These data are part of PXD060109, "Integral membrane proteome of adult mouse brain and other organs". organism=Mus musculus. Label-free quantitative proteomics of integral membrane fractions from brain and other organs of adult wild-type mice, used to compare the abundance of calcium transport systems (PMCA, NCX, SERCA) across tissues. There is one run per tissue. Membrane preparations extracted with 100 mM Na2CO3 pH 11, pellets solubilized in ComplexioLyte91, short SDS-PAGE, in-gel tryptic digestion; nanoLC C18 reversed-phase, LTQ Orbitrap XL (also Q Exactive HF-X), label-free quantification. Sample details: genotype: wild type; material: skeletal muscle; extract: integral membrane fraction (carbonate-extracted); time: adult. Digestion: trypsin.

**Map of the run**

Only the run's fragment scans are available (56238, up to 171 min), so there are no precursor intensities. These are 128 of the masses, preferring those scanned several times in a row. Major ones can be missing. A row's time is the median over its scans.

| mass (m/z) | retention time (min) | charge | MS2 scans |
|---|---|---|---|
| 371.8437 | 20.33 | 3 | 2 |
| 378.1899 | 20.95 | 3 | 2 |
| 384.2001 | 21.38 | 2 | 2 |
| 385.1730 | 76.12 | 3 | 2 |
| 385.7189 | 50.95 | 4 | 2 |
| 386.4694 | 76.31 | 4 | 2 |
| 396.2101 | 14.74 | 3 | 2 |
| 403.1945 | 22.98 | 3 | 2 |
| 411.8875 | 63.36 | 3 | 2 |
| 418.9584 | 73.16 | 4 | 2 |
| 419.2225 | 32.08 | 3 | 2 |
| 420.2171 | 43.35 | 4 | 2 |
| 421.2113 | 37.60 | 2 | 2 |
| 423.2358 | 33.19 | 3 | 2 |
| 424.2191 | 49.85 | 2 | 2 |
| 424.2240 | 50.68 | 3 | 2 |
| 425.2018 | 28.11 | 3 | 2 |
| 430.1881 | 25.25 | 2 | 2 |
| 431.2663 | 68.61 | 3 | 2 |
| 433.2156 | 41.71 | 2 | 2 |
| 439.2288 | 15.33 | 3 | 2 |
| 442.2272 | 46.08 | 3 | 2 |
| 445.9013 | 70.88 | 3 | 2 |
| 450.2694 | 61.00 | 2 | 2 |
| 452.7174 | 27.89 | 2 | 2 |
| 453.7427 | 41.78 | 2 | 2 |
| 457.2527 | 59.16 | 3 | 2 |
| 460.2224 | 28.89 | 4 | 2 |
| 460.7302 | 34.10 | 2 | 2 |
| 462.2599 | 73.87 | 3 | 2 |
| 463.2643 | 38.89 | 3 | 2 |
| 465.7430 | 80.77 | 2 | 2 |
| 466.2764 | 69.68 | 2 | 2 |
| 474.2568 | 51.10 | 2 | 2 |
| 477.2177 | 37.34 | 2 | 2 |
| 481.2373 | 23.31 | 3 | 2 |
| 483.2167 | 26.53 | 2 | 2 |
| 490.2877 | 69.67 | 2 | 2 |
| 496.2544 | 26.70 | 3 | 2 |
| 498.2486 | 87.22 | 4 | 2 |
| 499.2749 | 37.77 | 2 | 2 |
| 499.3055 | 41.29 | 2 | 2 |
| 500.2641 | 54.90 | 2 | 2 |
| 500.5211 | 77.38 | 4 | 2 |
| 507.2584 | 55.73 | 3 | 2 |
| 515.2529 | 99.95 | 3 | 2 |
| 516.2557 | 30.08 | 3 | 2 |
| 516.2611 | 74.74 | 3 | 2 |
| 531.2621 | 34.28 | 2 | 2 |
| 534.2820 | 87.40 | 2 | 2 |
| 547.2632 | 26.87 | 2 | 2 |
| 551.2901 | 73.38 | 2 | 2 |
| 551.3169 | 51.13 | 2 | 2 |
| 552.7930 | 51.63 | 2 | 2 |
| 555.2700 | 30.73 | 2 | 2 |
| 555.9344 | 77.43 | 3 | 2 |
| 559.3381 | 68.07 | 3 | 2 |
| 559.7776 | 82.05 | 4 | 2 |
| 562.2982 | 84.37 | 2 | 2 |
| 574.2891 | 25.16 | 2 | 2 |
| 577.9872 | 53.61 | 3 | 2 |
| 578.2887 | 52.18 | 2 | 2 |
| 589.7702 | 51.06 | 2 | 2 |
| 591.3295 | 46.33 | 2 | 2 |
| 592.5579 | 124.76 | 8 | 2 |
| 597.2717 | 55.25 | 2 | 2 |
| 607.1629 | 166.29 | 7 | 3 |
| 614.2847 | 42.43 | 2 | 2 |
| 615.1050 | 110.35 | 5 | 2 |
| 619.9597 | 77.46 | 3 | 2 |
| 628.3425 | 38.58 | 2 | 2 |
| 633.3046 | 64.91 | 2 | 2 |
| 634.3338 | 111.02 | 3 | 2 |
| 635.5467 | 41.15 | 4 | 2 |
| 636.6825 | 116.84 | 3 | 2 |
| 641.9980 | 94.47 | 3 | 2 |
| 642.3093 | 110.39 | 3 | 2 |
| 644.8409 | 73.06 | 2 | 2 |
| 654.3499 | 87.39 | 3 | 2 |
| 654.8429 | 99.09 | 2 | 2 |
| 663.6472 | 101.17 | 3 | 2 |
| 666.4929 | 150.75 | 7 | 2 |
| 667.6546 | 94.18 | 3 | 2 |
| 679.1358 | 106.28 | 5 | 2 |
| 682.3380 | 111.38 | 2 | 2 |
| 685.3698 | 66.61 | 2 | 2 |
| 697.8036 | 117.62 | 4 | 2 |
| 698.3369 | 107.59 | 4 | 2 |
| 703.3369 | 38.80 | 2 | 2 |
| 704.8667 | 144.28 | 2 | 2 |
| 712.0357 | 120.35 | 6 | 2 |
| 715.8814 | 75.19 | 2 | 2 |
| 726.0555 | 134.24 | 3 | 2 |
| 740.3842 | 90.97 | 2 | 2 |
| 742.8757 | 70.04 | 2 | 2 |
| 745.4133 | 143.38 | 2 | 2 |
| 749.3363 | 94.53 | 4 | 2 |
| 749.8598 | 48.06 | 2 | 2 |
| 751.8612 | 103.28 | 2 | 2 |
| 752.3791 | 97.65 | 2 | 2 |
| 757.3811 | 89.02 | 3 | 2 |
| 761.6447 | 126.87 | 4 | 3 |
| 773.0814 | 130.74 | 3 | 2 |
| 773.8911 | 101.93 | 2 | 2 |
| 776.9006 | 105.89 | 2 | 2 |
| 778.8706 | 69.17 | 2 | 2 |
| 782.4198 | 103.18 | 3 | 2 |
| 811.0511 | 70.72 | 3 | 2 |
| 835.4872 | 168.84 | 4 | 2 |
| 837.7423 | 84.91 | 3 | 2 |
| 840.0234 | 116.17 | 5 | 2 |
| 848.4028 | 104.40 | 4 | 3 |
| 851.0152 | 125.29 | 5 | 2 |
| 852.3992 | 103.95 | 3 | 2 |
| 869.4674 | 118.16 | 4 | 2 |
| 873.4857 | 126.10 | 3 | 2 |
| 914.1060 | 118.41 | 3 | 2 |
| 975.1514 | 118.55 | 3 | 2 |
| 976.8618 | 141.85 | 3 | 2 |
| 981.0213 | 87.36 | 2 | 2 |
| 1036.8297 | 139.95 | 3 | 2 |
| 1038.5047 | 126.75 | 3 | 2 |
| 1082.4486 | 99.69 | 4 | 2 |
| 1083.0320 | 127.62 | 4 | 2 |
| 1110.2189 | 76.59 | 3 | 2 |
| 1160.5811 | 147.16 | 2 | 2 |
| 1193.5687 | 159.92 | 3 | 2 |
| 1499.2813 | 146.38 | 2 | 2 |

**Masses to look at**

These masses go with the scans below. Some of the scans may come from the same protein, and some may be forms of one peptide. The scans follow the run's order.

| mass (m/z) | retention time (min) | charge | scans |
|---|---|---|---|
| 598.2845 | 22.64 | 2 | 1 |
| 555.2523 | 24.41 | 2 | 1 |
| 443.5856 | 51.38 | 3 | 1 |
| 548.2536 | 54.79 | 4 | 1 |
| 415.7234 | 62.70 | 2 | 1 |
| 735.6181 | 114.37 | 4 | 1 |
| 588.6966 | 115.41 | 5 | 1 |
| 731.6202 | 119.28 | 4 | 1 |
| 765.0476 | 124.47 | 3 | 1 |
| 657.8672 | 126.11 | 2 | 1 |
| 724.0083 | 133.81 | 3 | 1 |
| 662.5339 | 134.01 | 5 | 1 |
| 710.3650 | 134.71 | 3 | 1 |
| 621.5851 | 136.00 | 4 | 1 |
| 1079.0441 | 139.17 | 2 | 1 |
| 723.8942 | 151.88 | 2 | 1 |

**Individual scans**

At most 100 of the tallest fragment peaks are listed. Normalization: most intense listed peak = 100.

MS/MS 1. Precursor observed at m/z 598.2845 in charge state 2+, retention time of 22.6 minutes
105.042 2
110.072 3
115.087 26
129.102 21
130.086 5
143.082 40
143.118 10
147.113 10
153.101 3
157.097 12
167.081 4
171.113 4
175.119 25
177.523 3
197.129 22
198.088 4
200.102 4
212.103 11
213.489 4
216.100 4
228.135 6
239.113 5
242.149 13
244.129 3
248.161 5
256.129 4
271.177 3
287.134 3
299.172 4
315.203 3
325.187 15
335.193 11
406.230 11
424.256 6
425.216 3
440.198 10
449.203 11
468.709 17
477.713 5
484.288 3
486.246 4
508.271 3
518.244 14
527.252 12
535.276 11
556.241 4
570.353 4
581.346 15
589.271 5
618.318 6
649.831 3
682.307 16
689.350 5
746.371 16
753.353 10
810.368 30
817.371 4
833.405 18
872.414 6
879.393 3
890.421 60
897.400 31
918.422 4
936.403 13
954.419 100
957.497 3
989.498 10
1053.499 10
Suggested sequence: AAVGSGAM[Oxidation]EASTK
Est. probability: 99%
Also possible: n/a
From: TLC domain-containing protein 4 (Tlcd4, Q8CGF5)
Fragment assignments:
  147.113 y1
  248.161 y2
  335.193 y3
  406.230 y4
  535.276 y5
  682.307 y6
  753.353 y7
  810.368 y8
  897.400 y9
  449.203 y9²⁺
  954.419 y10
  477.713 y10²⁺
  1053.499 y11
  527.252 y11²⁺
  143.082 b2
  242.149 b3
  299.172 b4
  129.102 y1-H2O
  130.086 y1-NH3
  518.244 y5-NH3
  689.350 y7-CH4SO
  746.371 y8-CH4SO
  833.405 y9-CH4SO
  879.393 y9-H2O
  440.198 y9-H2O²⁺
  890.421 y10-CH4SO
  936.403 y10-H2O
  468.709 y10-H2O²⁺
  989.498 y11-CH4SO
  425.216 b6-H2O
  115.087 a2
  271.177 a4
  143.118 internal-AV-CO
  157.097 internal-VG
  171.113 internal-AV
  198.088 internal-SGA-H2O
  216.100 internal-SGA
  228.135 internal-AVG
  244.129 internal-VGS

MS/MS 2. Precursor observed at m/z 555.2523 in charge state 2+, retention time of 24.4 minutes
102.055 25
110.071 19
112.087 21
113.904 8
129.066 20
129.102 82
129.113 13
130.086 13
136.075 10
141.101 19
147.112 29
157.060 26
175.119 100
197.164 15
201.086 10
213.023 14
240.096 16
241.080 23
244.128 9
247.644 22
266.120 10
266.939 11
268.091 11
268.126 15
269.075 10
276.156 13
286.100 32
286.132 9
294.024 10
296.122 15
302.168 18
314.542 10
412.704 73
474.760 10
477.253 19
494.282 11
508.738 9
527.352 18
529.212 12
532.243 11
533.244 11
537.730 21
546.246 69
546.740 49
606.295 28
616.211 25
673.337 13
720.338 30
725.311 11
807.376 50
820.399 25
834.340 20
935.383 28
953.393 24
Suggested sequence: [Formyl]-QESNEYRR
Est. probability: 85%
Also possible: n/a
From: Vimentin (Vim, P20152)
Fragment assignments:
  175.119 y1
  494.282 y3
  412.704 y6²⁺
  157.060 b1
  286.100 b2
  616.211 b5
  935.383 b7
  477.253 y3-NH3
  606.295 y4-NH3
  720.338 y5-NH3
  807.376 y6-NH3
  268.091 b2-H2O
  269.075 b2-NH3
  129.066 a1
  546.246 precursor-H2O²⁺
  546.740 precursor-NH3²⁺
  102.055 imm E
  112.087 imm R-NH3
  129.113 imm R
  136.075 imm Y

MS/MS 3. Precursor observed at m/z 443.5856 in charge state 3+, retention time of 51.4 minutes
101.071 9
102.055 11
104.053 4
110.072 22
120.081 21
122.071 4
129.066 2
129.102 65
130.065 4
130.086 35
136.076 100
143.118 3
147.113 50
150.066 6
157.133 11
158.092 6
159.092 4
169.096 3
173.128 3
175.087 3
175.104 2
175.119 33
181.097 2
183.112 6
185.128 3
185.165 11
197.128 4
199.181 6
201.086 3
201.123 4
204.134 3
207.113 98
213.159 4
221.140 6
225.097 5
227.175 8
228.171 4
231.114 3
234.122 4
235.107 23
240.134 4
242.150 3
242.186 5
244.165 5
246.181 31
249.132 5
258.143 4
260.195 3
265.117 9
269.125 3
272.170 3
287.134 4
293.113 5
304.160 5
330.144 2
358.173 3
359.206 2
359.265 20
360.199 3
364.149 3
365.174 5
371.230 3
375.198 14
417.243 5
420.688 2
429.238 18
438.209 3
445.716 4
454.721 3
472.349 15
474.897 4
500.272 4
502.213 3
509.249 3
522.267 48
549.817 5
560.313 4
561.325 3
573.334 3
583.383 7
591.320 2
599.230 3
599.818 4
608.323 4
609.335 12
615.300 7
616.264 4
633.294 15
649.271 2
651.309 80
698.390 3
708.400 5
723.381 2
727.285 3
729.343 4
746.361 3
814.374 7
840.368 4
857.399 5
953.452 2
Suggested sequence: IKEEDNQLIVK
Est. probability: 99%
Also possible: n/a
From: CD82 antigen (Cd82, P40237)
Fragment assignments:
  147.113 y1
  246.181 y2
  359.265 y3
  472.349 y4
  242.186 b2
  371.230 b3
  500.272 b4
  615.300 b5
  729.343 b6
  365.174 b6²⁺
  857.399 b7
  129.102 y1-H2O
  130.086 y1-NH3
  228.171 y2-H2O
  583.383 y5-NH3
  599.818 y10-NH3²⁺
  840.368 b7-NH3
  420.688 b7-NH3²⁺
  953.452 b8-NH3
  101.071 imm Q
  102.055 imm E

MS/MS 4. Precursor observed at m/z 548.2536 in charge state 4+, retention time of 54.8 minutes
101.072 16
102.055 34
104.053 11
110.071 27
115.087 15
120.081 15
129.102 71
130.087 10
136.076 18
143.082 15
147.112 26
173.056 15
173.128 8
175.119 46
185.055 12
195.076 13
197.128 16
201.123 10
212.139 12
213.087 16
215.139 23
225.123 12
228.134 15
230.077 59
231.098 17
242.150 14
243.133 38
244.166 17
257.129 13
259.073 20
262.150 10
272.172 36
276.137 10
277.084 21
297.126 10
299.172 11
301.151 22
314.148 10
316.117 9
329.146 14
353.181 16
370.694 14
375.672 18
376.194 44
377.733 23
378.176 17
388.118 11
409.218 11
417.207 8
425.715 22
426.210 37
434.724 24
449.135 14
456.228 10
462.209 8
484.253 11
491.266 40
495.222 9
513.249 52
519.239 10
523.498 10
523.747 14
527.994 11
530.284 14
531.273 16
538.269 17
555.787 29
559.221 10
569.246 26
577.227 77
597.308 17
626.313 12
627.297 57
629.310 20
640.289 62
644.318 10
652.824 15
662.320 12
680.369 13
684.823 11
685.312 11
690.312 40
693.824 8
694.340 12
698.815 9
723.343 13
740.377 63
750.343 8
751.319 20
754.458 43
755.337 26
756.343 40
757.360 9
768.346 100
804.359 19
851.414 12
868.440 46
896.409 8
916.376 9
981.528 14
Suggested sequence: KM[Oxidation]EGDLNEM[Oxidation]EIQLNHSNR
Est. probability: 99%
Also possible: n/a
From: Myosin-1 (Myh1, Q5SX40) (or a close relative)
Fragment assignments:
  175.119 y1
  376.194 y3
  513.249 y4
  257.129 y4²⁺
  627.297 y5
  314.148 y5²⁺
  740.377 y6
  370.694 y6²⁺
  868.440 y7
  434.724 y7²⁺
  981.528 y8
  491.266 y8²⁺
  555.787 y9²⁺
  629.310 y10²⁺
  693.824 y11²⁺
  276.137 b2
  462.209 b4
  577.227 b5
  690.312 b6
  804.359 b7
  723.343 y6-NH3
  851.414 y7-NH3
  425.715 y7-H2O²⁺
  426.210 y7-NH3²⁺
  597.308 y10-CH4SO²⁺
  684.823 y11-H2O²⁺
  685.312 y11-NH3²⁺
  212.139 b2-CH4SO
  559.221 b5-H2O
  626.313 b6-CH4SO
  916.376 b8-NH3
  662.320 a6
  449.135 internal-M[Oxidation]EGD
  101.072 imm Q
  102.055 imm E
  104.053 imm M
  110.071 imm H
Probable second peptide in the scan: DGGVQAC[Carbamidomethyl]FSR (2+), giving b2 173.056, b3 230.077, y2 262.150, b4 329.146, y3 409.218, y5 640.289, y6 768.346

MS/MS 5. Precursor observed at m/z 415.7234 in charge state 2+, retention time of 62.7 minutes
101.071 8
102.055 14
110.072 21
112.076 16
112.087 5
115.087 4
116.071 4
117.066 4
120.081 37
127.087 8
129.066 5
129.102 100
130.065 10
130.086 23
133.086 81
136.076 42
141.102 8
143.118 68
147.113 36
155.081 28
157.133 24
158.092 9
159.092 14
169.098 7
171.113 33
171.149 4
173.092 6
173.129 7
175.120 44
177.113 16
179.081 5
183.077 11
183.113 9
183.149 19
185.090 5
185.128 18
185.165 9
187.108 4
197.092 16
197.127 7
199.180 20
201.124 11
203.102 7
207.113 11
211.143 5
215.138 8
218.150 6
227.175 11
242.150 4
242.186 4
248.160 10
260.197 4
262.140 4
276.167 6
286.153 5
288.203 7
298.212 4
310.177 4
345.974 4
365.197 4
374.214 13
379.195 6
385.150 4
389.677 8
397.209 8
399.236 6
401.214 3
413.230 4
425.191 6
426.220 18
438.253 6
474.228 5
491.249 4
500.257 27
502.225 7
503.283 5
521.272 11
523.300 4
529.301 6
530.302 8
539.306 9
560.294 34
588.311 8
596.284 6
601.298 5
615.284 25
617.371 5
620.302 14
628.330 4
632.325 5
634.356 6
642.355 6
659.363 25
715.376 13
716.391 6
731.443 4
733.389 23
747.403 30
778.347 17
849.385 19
Suggested sequence: TSWVN[Ammonia-loss]LK
Est. probability: 40%
Also possible: n/a
From: Utrophin (Utrn, E9Q6R7), if the peptide is right
Fragment assignments:
  147.113 y1
  260.197 y2
  642.355 y5
  365.197 y6²⁺
  474.228 b4
  129.102 y1-H2O
  130.086 y1-NH3
  242.186 y2-H2O
  159.092 imm W

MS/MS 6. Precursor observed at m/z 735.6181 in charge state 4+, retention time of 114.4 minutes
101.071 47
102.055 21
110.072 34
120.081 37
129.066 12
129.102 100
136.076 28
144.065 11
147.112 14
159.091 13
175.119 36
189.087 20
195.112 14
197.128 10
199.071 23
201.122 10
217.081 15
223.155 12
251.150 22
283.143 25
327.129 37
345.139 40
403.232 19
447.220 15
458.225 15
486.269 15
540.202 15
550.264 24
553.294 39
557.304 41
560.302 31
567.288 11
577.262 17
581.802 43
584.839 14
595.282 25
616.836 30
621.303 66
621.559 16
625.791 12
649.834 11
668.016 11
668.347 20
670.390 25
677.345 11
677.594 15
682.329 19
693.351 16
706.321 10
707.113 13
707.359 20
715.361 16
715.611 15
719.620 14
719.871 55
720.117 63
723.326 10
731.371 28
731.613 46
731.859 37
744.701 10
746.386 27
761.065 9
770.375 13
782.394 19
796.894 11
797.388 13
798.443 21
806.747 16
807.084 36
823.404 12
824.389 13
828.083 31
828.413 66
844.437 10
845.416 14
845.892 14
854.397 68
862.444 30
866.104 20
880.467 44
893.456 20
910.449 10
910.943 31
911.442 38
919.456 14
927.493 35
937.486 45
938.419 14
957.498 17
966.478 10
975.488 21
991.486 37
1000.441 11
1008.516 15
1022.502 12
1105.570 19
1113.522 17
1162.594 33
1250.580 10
Suggested sequence: DTQLHLDDALRGQEDLKEQLAM[Oxidation]VER
Est. probability: 99%
Also possible: n/a
From: Myosin-1 (Myh1, Q5SX40) (or a close relative)
Fragment assignments:
  175.119 y1
  403.232 y3
  550.264 y4
  621.303 y5
  862.444 y7
  991.486 y8
  560.302 y9²⁺
  616.836 y10²⁺
  668.016 y17³⁺
  744.701 y19³⁺
  782.394 y20³⁺
  828.083 y21³⁺
  217.081 b2
  345.139 b3
  458.225 b4
  595.282 b5
  823.404 b7
  938.419 b8
  796.894 b14²⁺
  854.397 b15²⁺
  910.943 b16²⁺
  693.351 b18³⁺
  486.269 y4-CH4SO
  557.304 y5-CH4SO
  670.390 y6-CH4SO
  798.443 y7-CH4SO
  844.437 y7-H2O
  845.416 y7-NH3
  927.493 y8-CH4SO
  584.839 y10-CH4SO²⁺
  957.498 y16-NH3²⁺
  199.071 b2-H2O
  327.129 b3-H2O
  845.892 b15-NH3²⁺
  966.478 b17-NH3²⁺
  189.087 a2
  567.288 a5
  719.620 precursor-CH4SO⁴⁺
  731.371 precursor-NH3⁴⁺
  101.071 imm Q
  102.055 imm E
  110.072 imm H
  668.347 y17³⁺ M+1
  828.413 y21³⁺ M+1
  911.442 b16²⁺ M+1

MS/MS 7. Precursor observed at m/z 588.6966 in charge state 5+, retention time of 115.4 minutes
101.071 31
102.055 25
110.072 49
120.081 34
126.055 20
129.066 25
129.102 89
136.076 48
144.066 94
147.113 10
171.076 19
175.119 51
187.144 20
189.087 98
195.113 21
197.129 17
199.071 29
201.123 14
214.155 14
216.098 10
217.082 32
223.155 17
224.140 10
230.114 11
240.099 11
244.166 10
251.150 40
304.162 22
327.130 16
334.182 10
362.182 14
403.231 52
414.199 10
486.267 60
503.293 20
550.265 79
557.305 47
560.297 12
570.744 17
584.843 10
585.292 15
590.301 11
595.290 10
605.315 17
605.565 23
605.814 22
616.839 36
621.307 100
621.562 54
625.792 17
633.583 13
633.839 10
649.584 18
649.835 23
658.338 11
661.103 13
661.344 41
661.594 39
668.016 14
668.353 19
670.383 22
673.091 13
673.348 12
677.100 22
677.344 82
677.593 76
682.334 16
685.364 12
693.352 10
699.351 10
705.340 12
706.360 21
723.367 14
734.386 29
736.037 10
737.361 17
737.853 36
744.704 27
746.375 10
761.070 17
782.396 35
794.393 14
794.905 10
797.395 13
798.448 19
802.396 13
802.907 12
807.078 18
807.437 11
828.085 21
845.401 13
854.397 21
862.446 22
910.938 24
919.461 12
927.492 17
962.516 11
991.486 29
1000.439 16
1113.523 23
The same neutral mass as scan 6, at another charge. Recurring here: scan 6's y7, y8, y9²⁺, y10²⁺, y17³⁺, y19³⁺, y20³⁺ and y21³⁺.
Suggested sequence: DTQLHLDDALRGQEDLKEQLAM[Oxidation]VER
Est. probability: 99%
Also possible: n/a
From: Myosin-1 (Myh1, Q5SX40) (or a close relative)
Fragment assignments:
  175.119 y1
  304.162 y2
  403.231 y3
  550.265 y4
  621.307 y5
  734.386 y6
  862.446 y7
  991.486 y8
  560.297 y9²⁺
  616.839 y10²⁺
  802.907 y13²⁺
  668.016 y17³⁺
  706.360 y18³⁺
  744.704 y19³⁺
  782.396 y20³⁺
  828.085 y21³⁺
  217.082 b2
  595.290 b5
  854.397 b15²⁺
  910.938 b16²⁺
  693.352 b18³⁺
  736.037 b19³⁺
  797.395 b21³⁺
  486.267 y4-CH4SO
  557.305 y5-CH4SO
  798.448 y7-CH4SO
  927.492 y8-CH4SO
  584.843 y10-CH4SO²⁺
  794.393 y13-NH3²⁺
  199.071 b2-H2O
  327.130 b3-H2O
  723.367 b13-H2O²⁺
  845.401 b15-H2O²⁺
  189.087 a2
  585.292 precursor-NH3⁵⁺
  101.071 imm Q
  102.055 imm E
  110.072 imm H
  668.353 y17³⁺ M+1

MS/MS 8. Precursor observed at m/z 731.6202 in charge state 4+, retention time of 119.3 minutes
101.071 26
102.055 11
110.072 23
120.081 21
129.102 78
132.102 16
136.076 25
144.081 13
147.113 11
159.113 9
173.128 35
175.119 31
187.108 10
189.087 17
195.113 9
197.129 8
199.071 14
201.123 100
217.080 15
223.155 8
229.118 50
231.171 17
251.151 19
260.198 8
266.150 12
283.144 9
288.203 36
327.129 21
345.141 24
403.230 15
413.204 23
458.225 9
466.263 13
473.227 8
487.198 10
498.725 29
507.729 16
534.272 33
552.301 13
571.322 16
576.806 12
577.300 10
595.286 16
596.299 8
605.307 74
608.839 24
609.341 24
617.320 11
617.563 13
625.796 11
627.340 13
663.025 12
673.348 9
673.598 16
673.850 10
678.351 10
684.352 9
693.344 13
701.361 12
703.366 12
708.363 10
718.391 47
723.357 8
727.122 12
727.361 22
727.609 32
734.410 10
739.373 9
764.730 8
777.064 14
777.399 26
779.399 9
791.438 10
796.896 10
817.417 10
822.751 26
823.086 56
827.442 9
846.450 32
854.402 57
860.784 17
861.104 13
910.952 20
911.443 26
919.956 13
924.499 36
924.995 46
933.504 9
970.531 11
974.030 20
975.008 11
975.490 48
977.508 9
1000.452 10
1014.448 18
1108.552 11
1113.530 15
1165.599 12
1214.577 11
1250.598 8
Compared with scan 6, this peptide measures about 15.99 Da lighter. Shared peaks include scan 6's b4, b5, b14²⁺, b15²⁺, b16²⁺, b18³⁺, y1 and y3. Shifted by that mass, divided by the ion's charge: scan 6's y4 to 534.272, y5 to 605.307, y7 to 846.450, y8 to 975.490, y9²⁺ to 552.301.
Suggested sequence: DTQLHLDDALRGQEDLKEQLAMVER
Est. probability: 99%
Also possible: n/a
From: Myosin-1 (Myh1, Q5SX40) (or a close relative)
Fragment assignments:
  175.119 y1
  403.230 y3
  534.272 y4
  605.307 y5
  718.391 y6
  846.450 y7
  975.490 y8
  552.301 y9²⁺
  608.839 y10²⁺
  1108.552 y19²⁺
  739.373 y19³⁺
  777.064 y20³⁺
  822.751 y21³⁺
  217.080 b2
  345.141 b3
  458.225 b4
  595.286 b5
  708.363 b6
  796.896 b14²⁺
  854.402 b15²⁺
  910.952 b16²⁺
  693.344 b18³⁺
  701.361 y6-NH3
  199.071 b2-H2O
  327.129 b3-H2O
  723.357 b13-H2O²⁺
  189.087 a2
  727.122 precursor-H2O⁴⁺
  727.361 precursor-NH3⁴⁺
  101.071 imm Q
  102.055 imm E
  110.072 imm H
  609.341 y10²⁺ M+1
  727.609 precursor-NH3⁴⁺ M+1
  777.399 y20³⁺ M+1
  823.086 y21³⁺ M+1

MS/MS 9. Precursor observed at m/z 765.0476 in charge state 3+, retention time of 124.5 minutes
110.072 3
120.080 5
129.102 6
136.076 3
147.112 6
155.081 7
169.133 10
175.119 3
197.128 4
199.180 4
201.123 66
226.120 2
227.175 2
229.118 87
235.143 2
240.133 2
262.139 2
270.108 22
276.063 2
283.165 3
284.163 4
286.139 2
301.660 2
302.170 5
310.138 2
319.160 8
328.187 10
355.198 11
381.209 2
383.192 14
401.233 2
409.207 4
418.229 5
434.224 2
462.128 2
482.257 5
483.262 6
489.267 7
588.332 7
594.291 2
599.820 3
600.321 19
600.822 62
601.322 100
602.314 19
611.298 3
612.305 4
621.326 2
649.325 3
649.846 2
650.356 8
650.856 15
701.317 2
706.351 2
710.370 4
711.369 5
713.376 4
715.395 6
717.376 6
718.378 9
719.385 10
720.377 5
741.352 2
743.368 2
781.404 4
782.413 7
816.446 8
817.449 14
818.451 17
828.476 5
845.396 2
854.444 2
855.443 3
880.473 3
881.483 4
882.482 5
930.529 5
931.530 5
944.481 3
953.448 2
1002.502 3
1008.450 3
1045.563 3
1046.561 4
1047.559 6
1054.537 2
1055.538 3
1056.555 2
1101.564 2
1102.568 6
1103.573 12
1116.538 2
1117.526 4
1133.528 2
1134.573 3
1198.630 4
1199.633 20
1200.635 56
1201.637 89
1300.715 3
Suggested sequence: unassigned

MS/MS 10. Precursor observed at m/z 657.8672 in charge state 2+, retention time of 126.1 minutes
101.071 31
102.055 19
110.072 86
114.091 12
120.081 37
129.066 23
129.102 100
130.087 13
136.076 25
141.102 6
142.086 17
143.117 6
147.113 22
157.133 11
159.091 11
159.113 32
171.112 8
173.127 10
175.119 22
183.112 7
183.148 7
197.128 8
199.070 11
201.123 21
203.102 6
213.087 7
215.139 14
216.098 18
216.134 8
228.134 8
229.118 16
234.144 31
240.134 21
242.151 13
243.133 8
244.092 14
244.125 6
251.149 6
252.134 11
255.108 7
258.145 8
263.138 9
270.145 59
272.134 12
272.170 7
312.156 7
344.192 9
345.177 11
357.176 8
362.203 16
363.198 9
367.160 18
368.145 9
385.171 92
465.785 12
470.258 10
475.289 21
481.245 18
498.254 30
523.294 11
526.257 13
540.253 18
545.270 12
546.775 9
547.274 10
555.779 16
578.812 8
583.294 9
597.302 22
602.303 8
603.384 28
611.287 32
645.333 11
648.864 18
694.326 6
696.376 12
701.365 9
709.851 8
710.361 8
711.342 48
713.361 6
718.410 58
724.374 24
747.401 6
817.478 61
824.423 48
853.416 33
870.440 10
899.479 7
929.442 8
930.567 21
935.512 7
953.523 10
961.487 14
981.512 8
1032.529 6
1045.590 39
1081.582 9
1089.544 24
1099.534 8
Suggested sequence: [Formyl]-LQDLVDKLQSK
Est. probability: 80%
Also possible: n/a
From: Myosin-1 (Myh1, Q5SX40), if the peptide is right
Fragment assignments:
  147.113 y1
  234.144 y2
  362.203 y3
  475.289 y4
  603.384 y5
  718.410 y6
  817.478 y7
  930.567 y8
  465.785 y8²⁺
  1045.590 y9
  523.294 y9²⁺
  142.086 b1
  270.145 b2
  385.171 b3
  498.254 b4
  953.523 b8
  1081.582 b9
  129.102 y1-H2O
  130.087 y1-NH3
  216.134 y2-H2O
  344.192 y3-H2O
  345.177 y3-NH3
  578.812 y10-NH3²⁺
  252.134 b2-H2O
  367.160 b3-H2O
  368.145 b3-NH3
  935.512 b8-H2O
  114.091 a1
  242.151 a2
  357.176 a3
  470.258 a4
  648.864 precursor-H2O²⁺
  101.071 imm Q

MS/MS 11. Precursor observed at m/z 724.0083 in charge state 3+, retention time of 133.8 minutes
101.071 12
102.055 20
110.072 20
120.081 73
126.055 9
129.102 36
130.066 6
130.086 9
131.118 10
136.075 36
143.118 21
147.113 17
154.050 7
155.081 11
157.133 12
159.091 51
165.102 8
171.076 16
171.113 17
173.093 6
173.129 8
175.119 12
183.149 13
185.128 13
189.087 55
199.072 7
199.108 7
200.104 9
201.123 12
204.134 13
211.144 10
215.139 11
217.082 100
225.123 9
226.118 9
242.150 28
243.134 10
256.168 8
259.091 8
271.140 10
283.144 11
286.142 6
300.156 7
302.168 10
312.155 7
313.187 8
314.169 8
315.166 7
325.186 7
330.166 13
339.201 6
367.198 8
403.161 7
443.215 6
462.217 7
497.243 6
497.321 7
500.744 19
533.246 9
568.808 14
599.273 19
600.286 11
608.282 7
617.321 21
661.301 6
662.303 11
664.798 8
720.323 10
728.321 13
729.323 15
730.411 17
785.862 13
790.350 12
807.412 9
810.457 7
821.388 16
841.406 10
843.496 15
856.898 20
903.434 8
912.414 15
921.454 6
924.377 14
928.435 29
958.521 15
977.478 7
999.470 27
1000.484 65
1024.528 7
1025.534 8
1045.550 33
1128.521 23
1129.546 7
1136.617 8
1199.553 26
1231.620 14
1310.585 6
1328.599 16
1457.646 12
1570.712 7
Suggested sequence: SELQAALEEAEASLEHEEGK
Est. probability: 99%
Also possible: n/a
From: Myosin-1 (Myh1, Q5SX40)
Fragment assignments:
  147.113 y1
  204.134 y2
  462.217 y4
  599.273 y5
  728.321 y6
  841.406 y7
  928.435 y8
  999.470 y9
  1128.521 y10
  1199.553 y11
  600.286 y11²⁺
  1328.599 y12
  664.798 y12²⁺
  1457.646 y13
  729.323 y13²⁺
  1570.712 y14
  785.862 y14²⁺
  821.388 y15²⁺
  856.898 y16²⁺
  977.478 y18²⁺
  217.082 b2
  330.166 b3
  129.102 y1-H2O
  130.086 y1-NH3
  315.166 y3-H2O
  1310.585 y12-H2O
  720.323 y13-H2O²⁺
  912.414 y17-NH3²⁺
  199.072 b2-H2O
  312.155 b3-H2O
  189.087 a2
  302.168 a3
  256.168 internal-AAL
  271.140 internal-QAA
  313.187 internal-LQA
  314.169 internal-ALE
  443.215 internal-ALEE
  101.071 imm Q
  102.055 imm E
  110.072 imm H
Probable second peptide in the scan: SEWSDLLNDLQK (2+), giving b3 403.161, y5 617.321, y6 730.411, y7 843.496, y8 958.521, y9 1045.550

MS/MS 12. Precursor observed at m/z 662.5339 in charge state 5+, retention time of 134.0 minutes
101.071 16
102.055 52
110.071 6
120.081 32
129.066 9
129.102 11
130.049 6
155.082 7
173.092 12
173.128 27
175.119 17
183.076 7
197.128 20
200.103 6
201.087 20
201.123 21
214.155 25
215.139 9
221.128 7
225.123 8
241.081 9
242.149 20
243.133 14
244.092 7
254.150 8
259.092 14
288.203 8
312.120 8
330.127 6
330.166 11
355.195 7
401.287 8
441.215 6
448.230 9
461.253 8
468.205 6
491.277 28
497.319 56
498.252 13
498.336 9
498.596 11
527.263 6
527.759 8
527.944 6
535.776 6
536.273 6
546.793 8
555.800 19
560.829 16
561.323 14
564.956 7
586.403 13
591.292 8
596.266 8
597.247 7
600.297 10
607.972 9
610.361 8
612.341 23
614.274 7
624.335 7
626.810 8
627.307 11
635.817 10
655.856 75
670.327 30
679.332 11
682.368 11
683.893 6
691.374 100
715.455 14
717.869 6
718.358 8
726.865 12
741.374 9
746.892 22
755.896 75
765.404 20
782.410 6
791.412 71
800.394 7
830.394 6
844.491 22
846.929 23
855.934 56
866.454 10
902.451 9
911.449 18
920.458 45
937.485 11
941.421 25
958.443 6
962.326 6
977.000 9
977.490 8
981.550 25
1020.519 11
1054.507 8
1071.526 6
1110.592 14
Suggested sequence: Q[Deamidated]IEQEKSELQAALEEAEASLEHEEGKILR
Est. probability: 70%
Also possible: QIEQEKSELQ[Deamidated]AALEEAEASLEHEEGKILR (10%); QIEQ[Deamidated]EKSELQAALEEAEASLEHEEGKILR (10%)
From: Myosin-1 (Myh1, Q5SX40)
Fragment assignments (first sequence):
  175.119 y1
  288.203 y2
  401.287 y3
  586.403 y5
  844.491 y7
  981.550 y8
  491.277 y8²⁺
  1110.592 y9
  555.800 y9²⁺
  612.341 y10²⁺
  655.856 y11²⁺
  691.374 y12²⁺
  461.253 y12³⁺
  755.896 y13²⁺
  791.412 y14²⁺
  527.944 y14³⁺
  855.934 y15²⁺
  920.458 y16²⁺
  977.000 y17²⁺
  243.133 b2
  546.793 y9-H2O²⁺
  682.368 y12-H2O²⁺
  746.892 y13-H2O²⁺
  782.410 y14-H2O²⁺
  846.929 y15-H2O²⁺
  911.449 y16-H2O²⁺
  225.123 b2-H2O
  670.327 b12-NH3²⁺
  726.865 b13-NH3²⁺
  102.055 a1
  215.139 a2
  173.092 internal-EA-CO
  173.128 internal-SL-CO
  183.076 internal-EA-H2O
  200.103 internal-QA
  201.087 internal-EA
  201.123 internal-SL
  214.155 internal-LQ-CO
  241.081 internal-EE-H2O
  242.149 internal-LQ
  259.092 internal-EE
  312.120 internal-EEA-H2O
  330.127 internal-EEA
  330.166 internal-SEL
  101.071 imm Q
  110.071 imm H

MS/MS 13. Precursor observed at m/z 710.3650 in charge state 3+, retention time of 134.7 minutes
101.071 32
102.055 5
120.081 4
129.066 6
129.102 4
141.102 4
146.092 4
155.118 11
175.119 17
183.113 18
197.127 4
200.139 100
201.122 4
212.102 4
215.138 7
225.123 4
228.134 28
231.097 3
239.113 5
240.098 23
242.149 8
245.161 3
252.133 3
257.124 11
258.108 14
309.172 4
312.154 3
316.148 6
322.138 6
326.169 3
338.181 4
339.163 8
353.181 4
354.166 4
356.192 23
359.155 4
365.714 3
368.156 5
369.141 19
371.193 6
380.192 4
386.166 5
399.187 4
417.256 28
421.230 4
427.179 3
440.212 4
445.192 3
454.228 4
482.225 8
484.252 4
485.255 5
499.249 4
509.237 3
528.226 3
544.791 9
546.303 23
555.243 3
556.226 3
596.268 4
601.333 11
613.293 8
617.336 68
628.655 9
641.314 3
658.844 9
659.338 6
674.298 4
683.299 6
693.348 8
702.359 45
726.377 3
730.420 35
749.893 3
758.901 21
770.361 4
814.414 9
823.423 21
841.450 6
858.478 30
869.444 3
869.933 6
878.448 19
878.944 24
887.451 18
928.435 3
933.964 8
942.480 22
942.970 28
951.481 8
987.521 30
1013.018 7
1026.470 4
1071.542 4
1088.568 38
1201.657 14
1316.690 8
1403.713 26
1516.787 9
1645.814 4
Suggested sequence: NLQQEISDLTEQIAEGGKR
Est. probability: 99%
Also possible: n/a
From: Myosin-1 (Myh1, Q5SX40) (or a close relative)
Fragment assignments:
  175.119 y1
  417.256 y4
  546.303 y5
  617.336 y6
  309.172 y6²⁺
  730.420 y7
  365.714 y7²⁺
  858.478 y8
  987.521 y9
  1088.568 y10
  544.791 y10²⁺
  1201.657 y11
  601.333 y11²⁺
  1316.690 y12
  658.844 y12²⁺
  1403.713 y13
  702.359 y13²⁺
  1516.787 y14
  758.901 y14²⁺
  823.423 y15²⁺
  887.451 y16²⁺
  951.481 y17²⁺
  228.134 b2
  356.192 b3
  484.252 b4
  613.293 b5
  726.377 b6
  928.435 b8
  841.450 y8-NH3
  421.230 y8-NH3²⁺
  485.255 y9-H2O²⁺
  1071.542 y10-NH3
  693.348 y13-H2O²⁺
  749.893 y14-H2O²⁺
  814.414 y15-H2O²⁺
  878.448 y16-H2O²⁺
  878.944 y16-NH3²⁺
  942.480 y17-H2O²⁺
  942.970 y17-NH3²⁺
  338.181 b3-H2O
  339.163 b3-NH3
  596.268 b5-NH3
  200.139 a2
  183.113 internal-IS-H2O
  197.127 internal-LT-H2O
  201.122 internal-IS
  215.138 internal-LT
  231.097 internal-TE
  240.098 internal-QE-H2O
  242.149 internal-LQ
  257.124 internal-QQ
  258.108 internal-QE
  316.148 internal-ISD
  353.181 internal-QEI-H2O
  359.155 internal-TEQ
  368.156 internal-QQE-H2O
  371.193 internal-QEI
  386.166 internal-QQE
  445.192 internal-EISD
  499.249 internal-LQQE
  101.071 imm Q
  102.055 imm E

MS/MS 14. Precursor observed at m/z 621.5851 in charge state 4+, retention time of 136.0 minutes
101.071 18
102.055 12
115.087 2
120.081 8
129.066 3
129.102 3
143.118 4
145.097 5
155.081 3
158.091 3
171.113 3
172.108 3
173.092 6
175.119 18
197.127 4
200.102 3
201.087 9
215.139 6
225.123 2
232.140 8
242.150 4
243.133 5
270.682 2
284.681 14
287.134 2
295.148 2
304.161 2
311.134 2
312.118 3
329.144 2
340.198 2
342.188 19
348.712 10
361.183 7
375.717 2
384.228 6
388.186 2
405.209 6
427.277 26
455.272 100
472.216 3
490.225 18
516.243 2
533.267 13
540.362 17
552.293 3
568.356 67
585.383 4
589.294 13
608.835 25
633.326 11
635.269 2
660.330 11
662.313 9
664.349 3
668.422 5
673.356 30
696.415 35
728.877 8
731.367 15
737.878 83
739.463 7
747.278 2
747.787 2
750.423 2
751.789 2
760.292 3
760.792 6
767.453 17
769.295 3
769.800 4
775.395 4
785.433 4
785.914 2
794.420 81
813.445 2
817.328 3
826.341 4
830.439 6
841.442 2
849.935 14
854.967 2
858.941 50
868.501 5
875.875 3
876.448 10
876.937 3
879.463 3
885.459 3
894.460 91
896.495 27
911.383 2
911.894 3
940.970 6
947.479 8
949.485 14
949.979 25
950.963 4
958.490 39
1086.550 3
Suggested sequence: RANLLQAEIEELRATLEQTER
Est. probability: 99%
Also possible: n/a
From: Myosin-1 (Myh1, Q5SX40) (or a close relative)
Fragment assignments:
  175.119 y1
  304.161 y2
  405.209 y3
  533.267 y4
  662.313 y5
  775.395 y6
  876.448 y7
  947.479 y8
  552.293 y9²⁺
  608.835 y10²⁺
  673.356 y11²⁺
  737.878 y12²⁺
  794.420 y13²⁺
  858.941 y14²⁺
  894.460 y15²⁺
  958.490 y16²⁺
  342.188 b3
  455.272 b4
  568.356 b5
  284.681 b5²⁺
  696.415 b6
  348.712 b6²⁺
  767.453 b7
  384.228 b7²⁺
  896.495 b8
  854.967 b15²⁺
  158.091 y1-NH3
  287.134 y2-NH3
  388.186 y3-NH3
  516.243 y4-NH3
  1086.550 y9-NH3
  664.349 y11-H2O²⁺
  728.877 y12-H2O²⁺
  785.914 y13-NH3²⁺
  849.935 y14-H2O²⁺
  885.459 y15-H2O²⁺
  949.485 y16-H2O²⁺
  949.979 y16-NH3²⁺
  340.198 b6-NH3²⁺
  750.423 b7-NH3
  375.717 b7-NH3²⁺
  879.463 b8-NH3
  427.277 a4
  540.362 a5
  668.422 a6
  868.501 a8
  145.097 internal-AT-CO
  155.081 internal-AT-H2O
  172.108 internal-QA-CO
  173.092 internal-AT
  197.127 internal-TL-H2O
  200.102 internal-QA
  201.087 internal-AE
  215.139 internal-TL
  225.123 internal-EI-H2O
  242.150 internal-LQ
  243.133 internal-EI
  311.134 internal-QAE-H2O
  329.144 internal-QAE
  101.071 imm Q
  102.055 imm E

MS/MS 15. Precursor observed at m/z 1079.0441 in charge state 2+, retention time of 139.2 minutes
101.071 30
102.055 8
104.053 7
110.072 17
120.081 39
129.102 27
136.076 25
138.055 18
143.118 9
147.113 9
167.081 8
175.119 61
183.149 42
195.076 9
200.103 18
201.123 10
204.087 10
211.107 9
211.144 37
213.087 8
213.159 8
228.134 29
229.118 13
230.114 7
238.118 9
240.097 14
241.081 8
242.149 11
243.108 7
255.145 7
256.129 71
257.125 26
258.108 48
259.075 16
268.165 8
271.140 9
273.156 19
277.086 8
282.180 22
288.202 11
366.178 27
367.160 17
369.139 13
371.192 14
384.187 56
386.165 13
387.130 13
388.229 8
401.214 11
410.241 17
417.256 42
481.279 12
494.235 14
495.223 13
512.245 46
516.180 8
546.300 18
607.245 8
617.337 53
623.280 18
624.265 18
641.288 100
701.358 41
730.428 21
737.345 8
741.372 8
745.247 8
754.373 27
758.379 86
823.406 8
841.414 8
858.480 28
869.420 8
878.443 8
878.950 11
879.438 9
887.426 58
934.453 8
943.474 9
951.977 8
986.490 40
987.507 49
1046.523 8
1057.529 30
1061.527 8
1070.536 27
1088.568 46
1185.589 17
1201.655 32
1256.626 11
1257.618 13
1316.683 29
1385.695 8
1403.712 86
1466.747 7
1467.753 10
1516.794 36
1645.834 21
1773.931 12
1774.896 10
Against scan 13, the neutral mass is about 28.00 Da heavier. The peaks in common include that scan's y6, y7, y8, y10, y11, y12, y13 and y14. Moved by the same mass: scan 13's b2 to 256.129, b3 to 384.187, b4 to 512.245, b5 to 641.288, b6 to 754.373.
Suggested sequence: [Formyl]-NLQQEISDLTEQIAEGGKR
Est. probability: 55%
Also possible: n/a
From: Myosin-1 (Myh1, Q5SX40) (or a close relative), if the peptide is right
Fragment assignments:
  175.119 y1
  417.256 y4
  546.300 y5
  617.337 y6
  730.428 y7
  858.480 y8
  1088.568 y10
  1201.655 y11
  1316.683 y12
  1403.712 y13
  1516.794 y14
  1645.834 y15
  256.129 b2
  384.187 b3
  512.245 b4
  641.288 b5
  754.373 b6
  1385.695 y13-H2O
  878.443 y16-H2O²⁺
  238.118 b2-H2O
  366.178 b3-H2O
  367.160 b3-NH3
  494.235 b4-H2O
  495.223 b4-NH3
  623.280 b5-H2O
  624.265 b5-NH3
  737.345 b6-NH3
  228.134 a2
  1070.536 precursor-NH3²⁺
  201.123 internal-IS
  229.118 internal-DL
  230.114 internal-QE-CO
  240.097 internal-QE-H2O
  242.149 internal-LQ
  257.125 internal-QQ
  258.108 internal-QE
  371.192 internal-QEI
  386.165 internal-QQE
  101.071 imm Q
  102.055 imm E
  878.950 y16-H2O²⁺ M+1

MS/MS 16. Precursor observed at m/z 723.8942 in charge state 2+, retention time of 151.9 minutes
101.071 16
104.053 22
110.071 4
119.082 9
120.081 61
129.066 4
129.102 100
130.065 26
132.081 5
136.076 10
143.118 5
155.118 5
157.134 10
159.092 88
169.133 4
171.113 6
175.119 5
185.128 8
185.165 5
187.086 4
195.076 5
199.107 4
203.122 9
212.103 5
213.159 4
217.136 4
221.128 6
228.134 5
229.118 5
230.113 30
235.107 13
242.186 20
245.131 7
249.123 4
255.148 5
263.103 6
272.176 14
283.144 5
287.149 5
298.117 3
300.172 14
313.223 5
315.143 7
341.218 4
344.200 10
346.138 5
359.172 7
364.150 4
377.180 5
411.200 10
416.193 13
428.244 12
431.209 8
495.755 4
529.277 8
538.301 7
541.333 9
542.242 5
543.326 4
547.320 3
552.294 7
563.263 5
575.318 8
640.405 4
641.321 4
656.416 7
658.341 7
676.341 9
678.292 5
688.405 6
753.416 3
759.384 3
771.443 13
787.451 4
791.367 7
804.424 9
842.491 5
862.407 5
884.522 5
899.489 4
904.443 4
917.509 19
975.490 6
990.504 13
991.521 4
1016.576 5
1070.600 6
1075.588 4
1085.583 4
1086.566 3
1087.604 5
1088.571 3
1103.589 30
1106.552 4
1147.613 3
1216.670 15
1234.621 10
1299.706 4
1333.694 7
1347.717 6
Suggested sequence: QVLSSKYNSHRK
Est. probability: 45%
Also possible: ALGTANFDLPASLR picked at isotope +1 (5%)
More than one sequence is compatible with the scan.
From: Family with sequence similarity 237, member B (Fam237b, Q3UQ24), if the peptide is right
Fragment assignments (first sequence):
  804.424 y6
  1106.552 y9
  228.134 b2
  341.218 b3
  428.244 b4
  129.102 y1-H2O
  1088.571 y9-H2O
  990.504 b9-NH3
  495.755 b9-NH3²⁺
  101.071 a1
  313.223 a3
  110.071 imm H
  136.076 imm Y

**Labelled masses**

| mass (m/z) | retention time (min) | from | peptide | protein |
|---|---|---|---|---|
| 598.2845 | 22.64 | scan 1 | AAVGSGAM[Oxidation]EASTK | Tlcd4 |
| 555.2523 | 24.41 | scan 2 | [Formyl]-QESNEYRR | Vim |
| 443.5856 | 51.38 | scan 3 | IKEEDNQLIVK | Cd82 |
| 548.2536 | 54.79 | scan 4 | KM[Oxidation]EGDLNEM[Oxidation]EIQLNHSNR | Myh1 (or a close relative) |
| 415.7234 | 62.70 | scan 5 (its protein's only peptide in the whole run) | TSWVN[Ammonia-loss]LK (only a guess) | Utrn, if the peptide is right (rests on one peptide) |
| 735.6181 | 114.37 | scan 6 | DTQLHLDDALRGQEDLKEQLAM[Oxidation]VER | Myh1 (or a close relative) |
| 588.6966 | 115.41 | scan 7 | DTQLHLDDALRGQEDLKEQLAM[Oxidation]VER | Myh1 (or a close relative) |
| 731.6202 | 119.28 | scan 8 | DTQLHLDDALRGQEDLKEQLAMVER | Myh1 (or a close relative) |
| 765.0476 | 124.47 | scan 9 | unknown | - |
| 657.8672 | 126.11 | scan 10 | [Formyl]-LQDLVDKLQSK (uncertain) | Myh1, if the peptide is right |
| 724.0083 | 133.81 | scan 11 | SELQAALEEAEASLEHEEGK | Myh1 |
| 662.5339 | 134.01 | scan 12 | Q[Deamidated]IEQEKSELQAALEEAEASLEHEEGKILR (uncertain) | Myh1 |
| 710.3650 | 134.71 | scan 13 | NLQQEISDLTEQIAEGGKR | Myh1 (or a close relative) |
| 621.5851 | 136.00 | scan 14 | RANLLQAEIEELRATLEQTER | Myh1 (or a close relative) |
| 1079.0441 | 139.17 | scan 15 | [Formyl]-NLQQEISDLTEQIAEGGKR (uncertain) | Myh1 (or a close relative), if the peptide is right |
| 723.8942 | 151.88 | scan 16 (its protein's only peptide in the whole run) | QVLSSKYNSHRK (only a guess) | Fam237b, if the peptide is right (rests on one peptide) |

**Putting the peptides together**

- Scans 4, 6, 7, 8, 11, 12, 13 and 14: 6 peptides of Myosin-1 (Myh1, Q5SX40). These scans cover residues 1511-1529, 1539-1567, 1624-1641 and 1659-1704 of its 1942 residues. 4 of the peptides could also come from a close relative. Scans 10 and 15 may belong here too.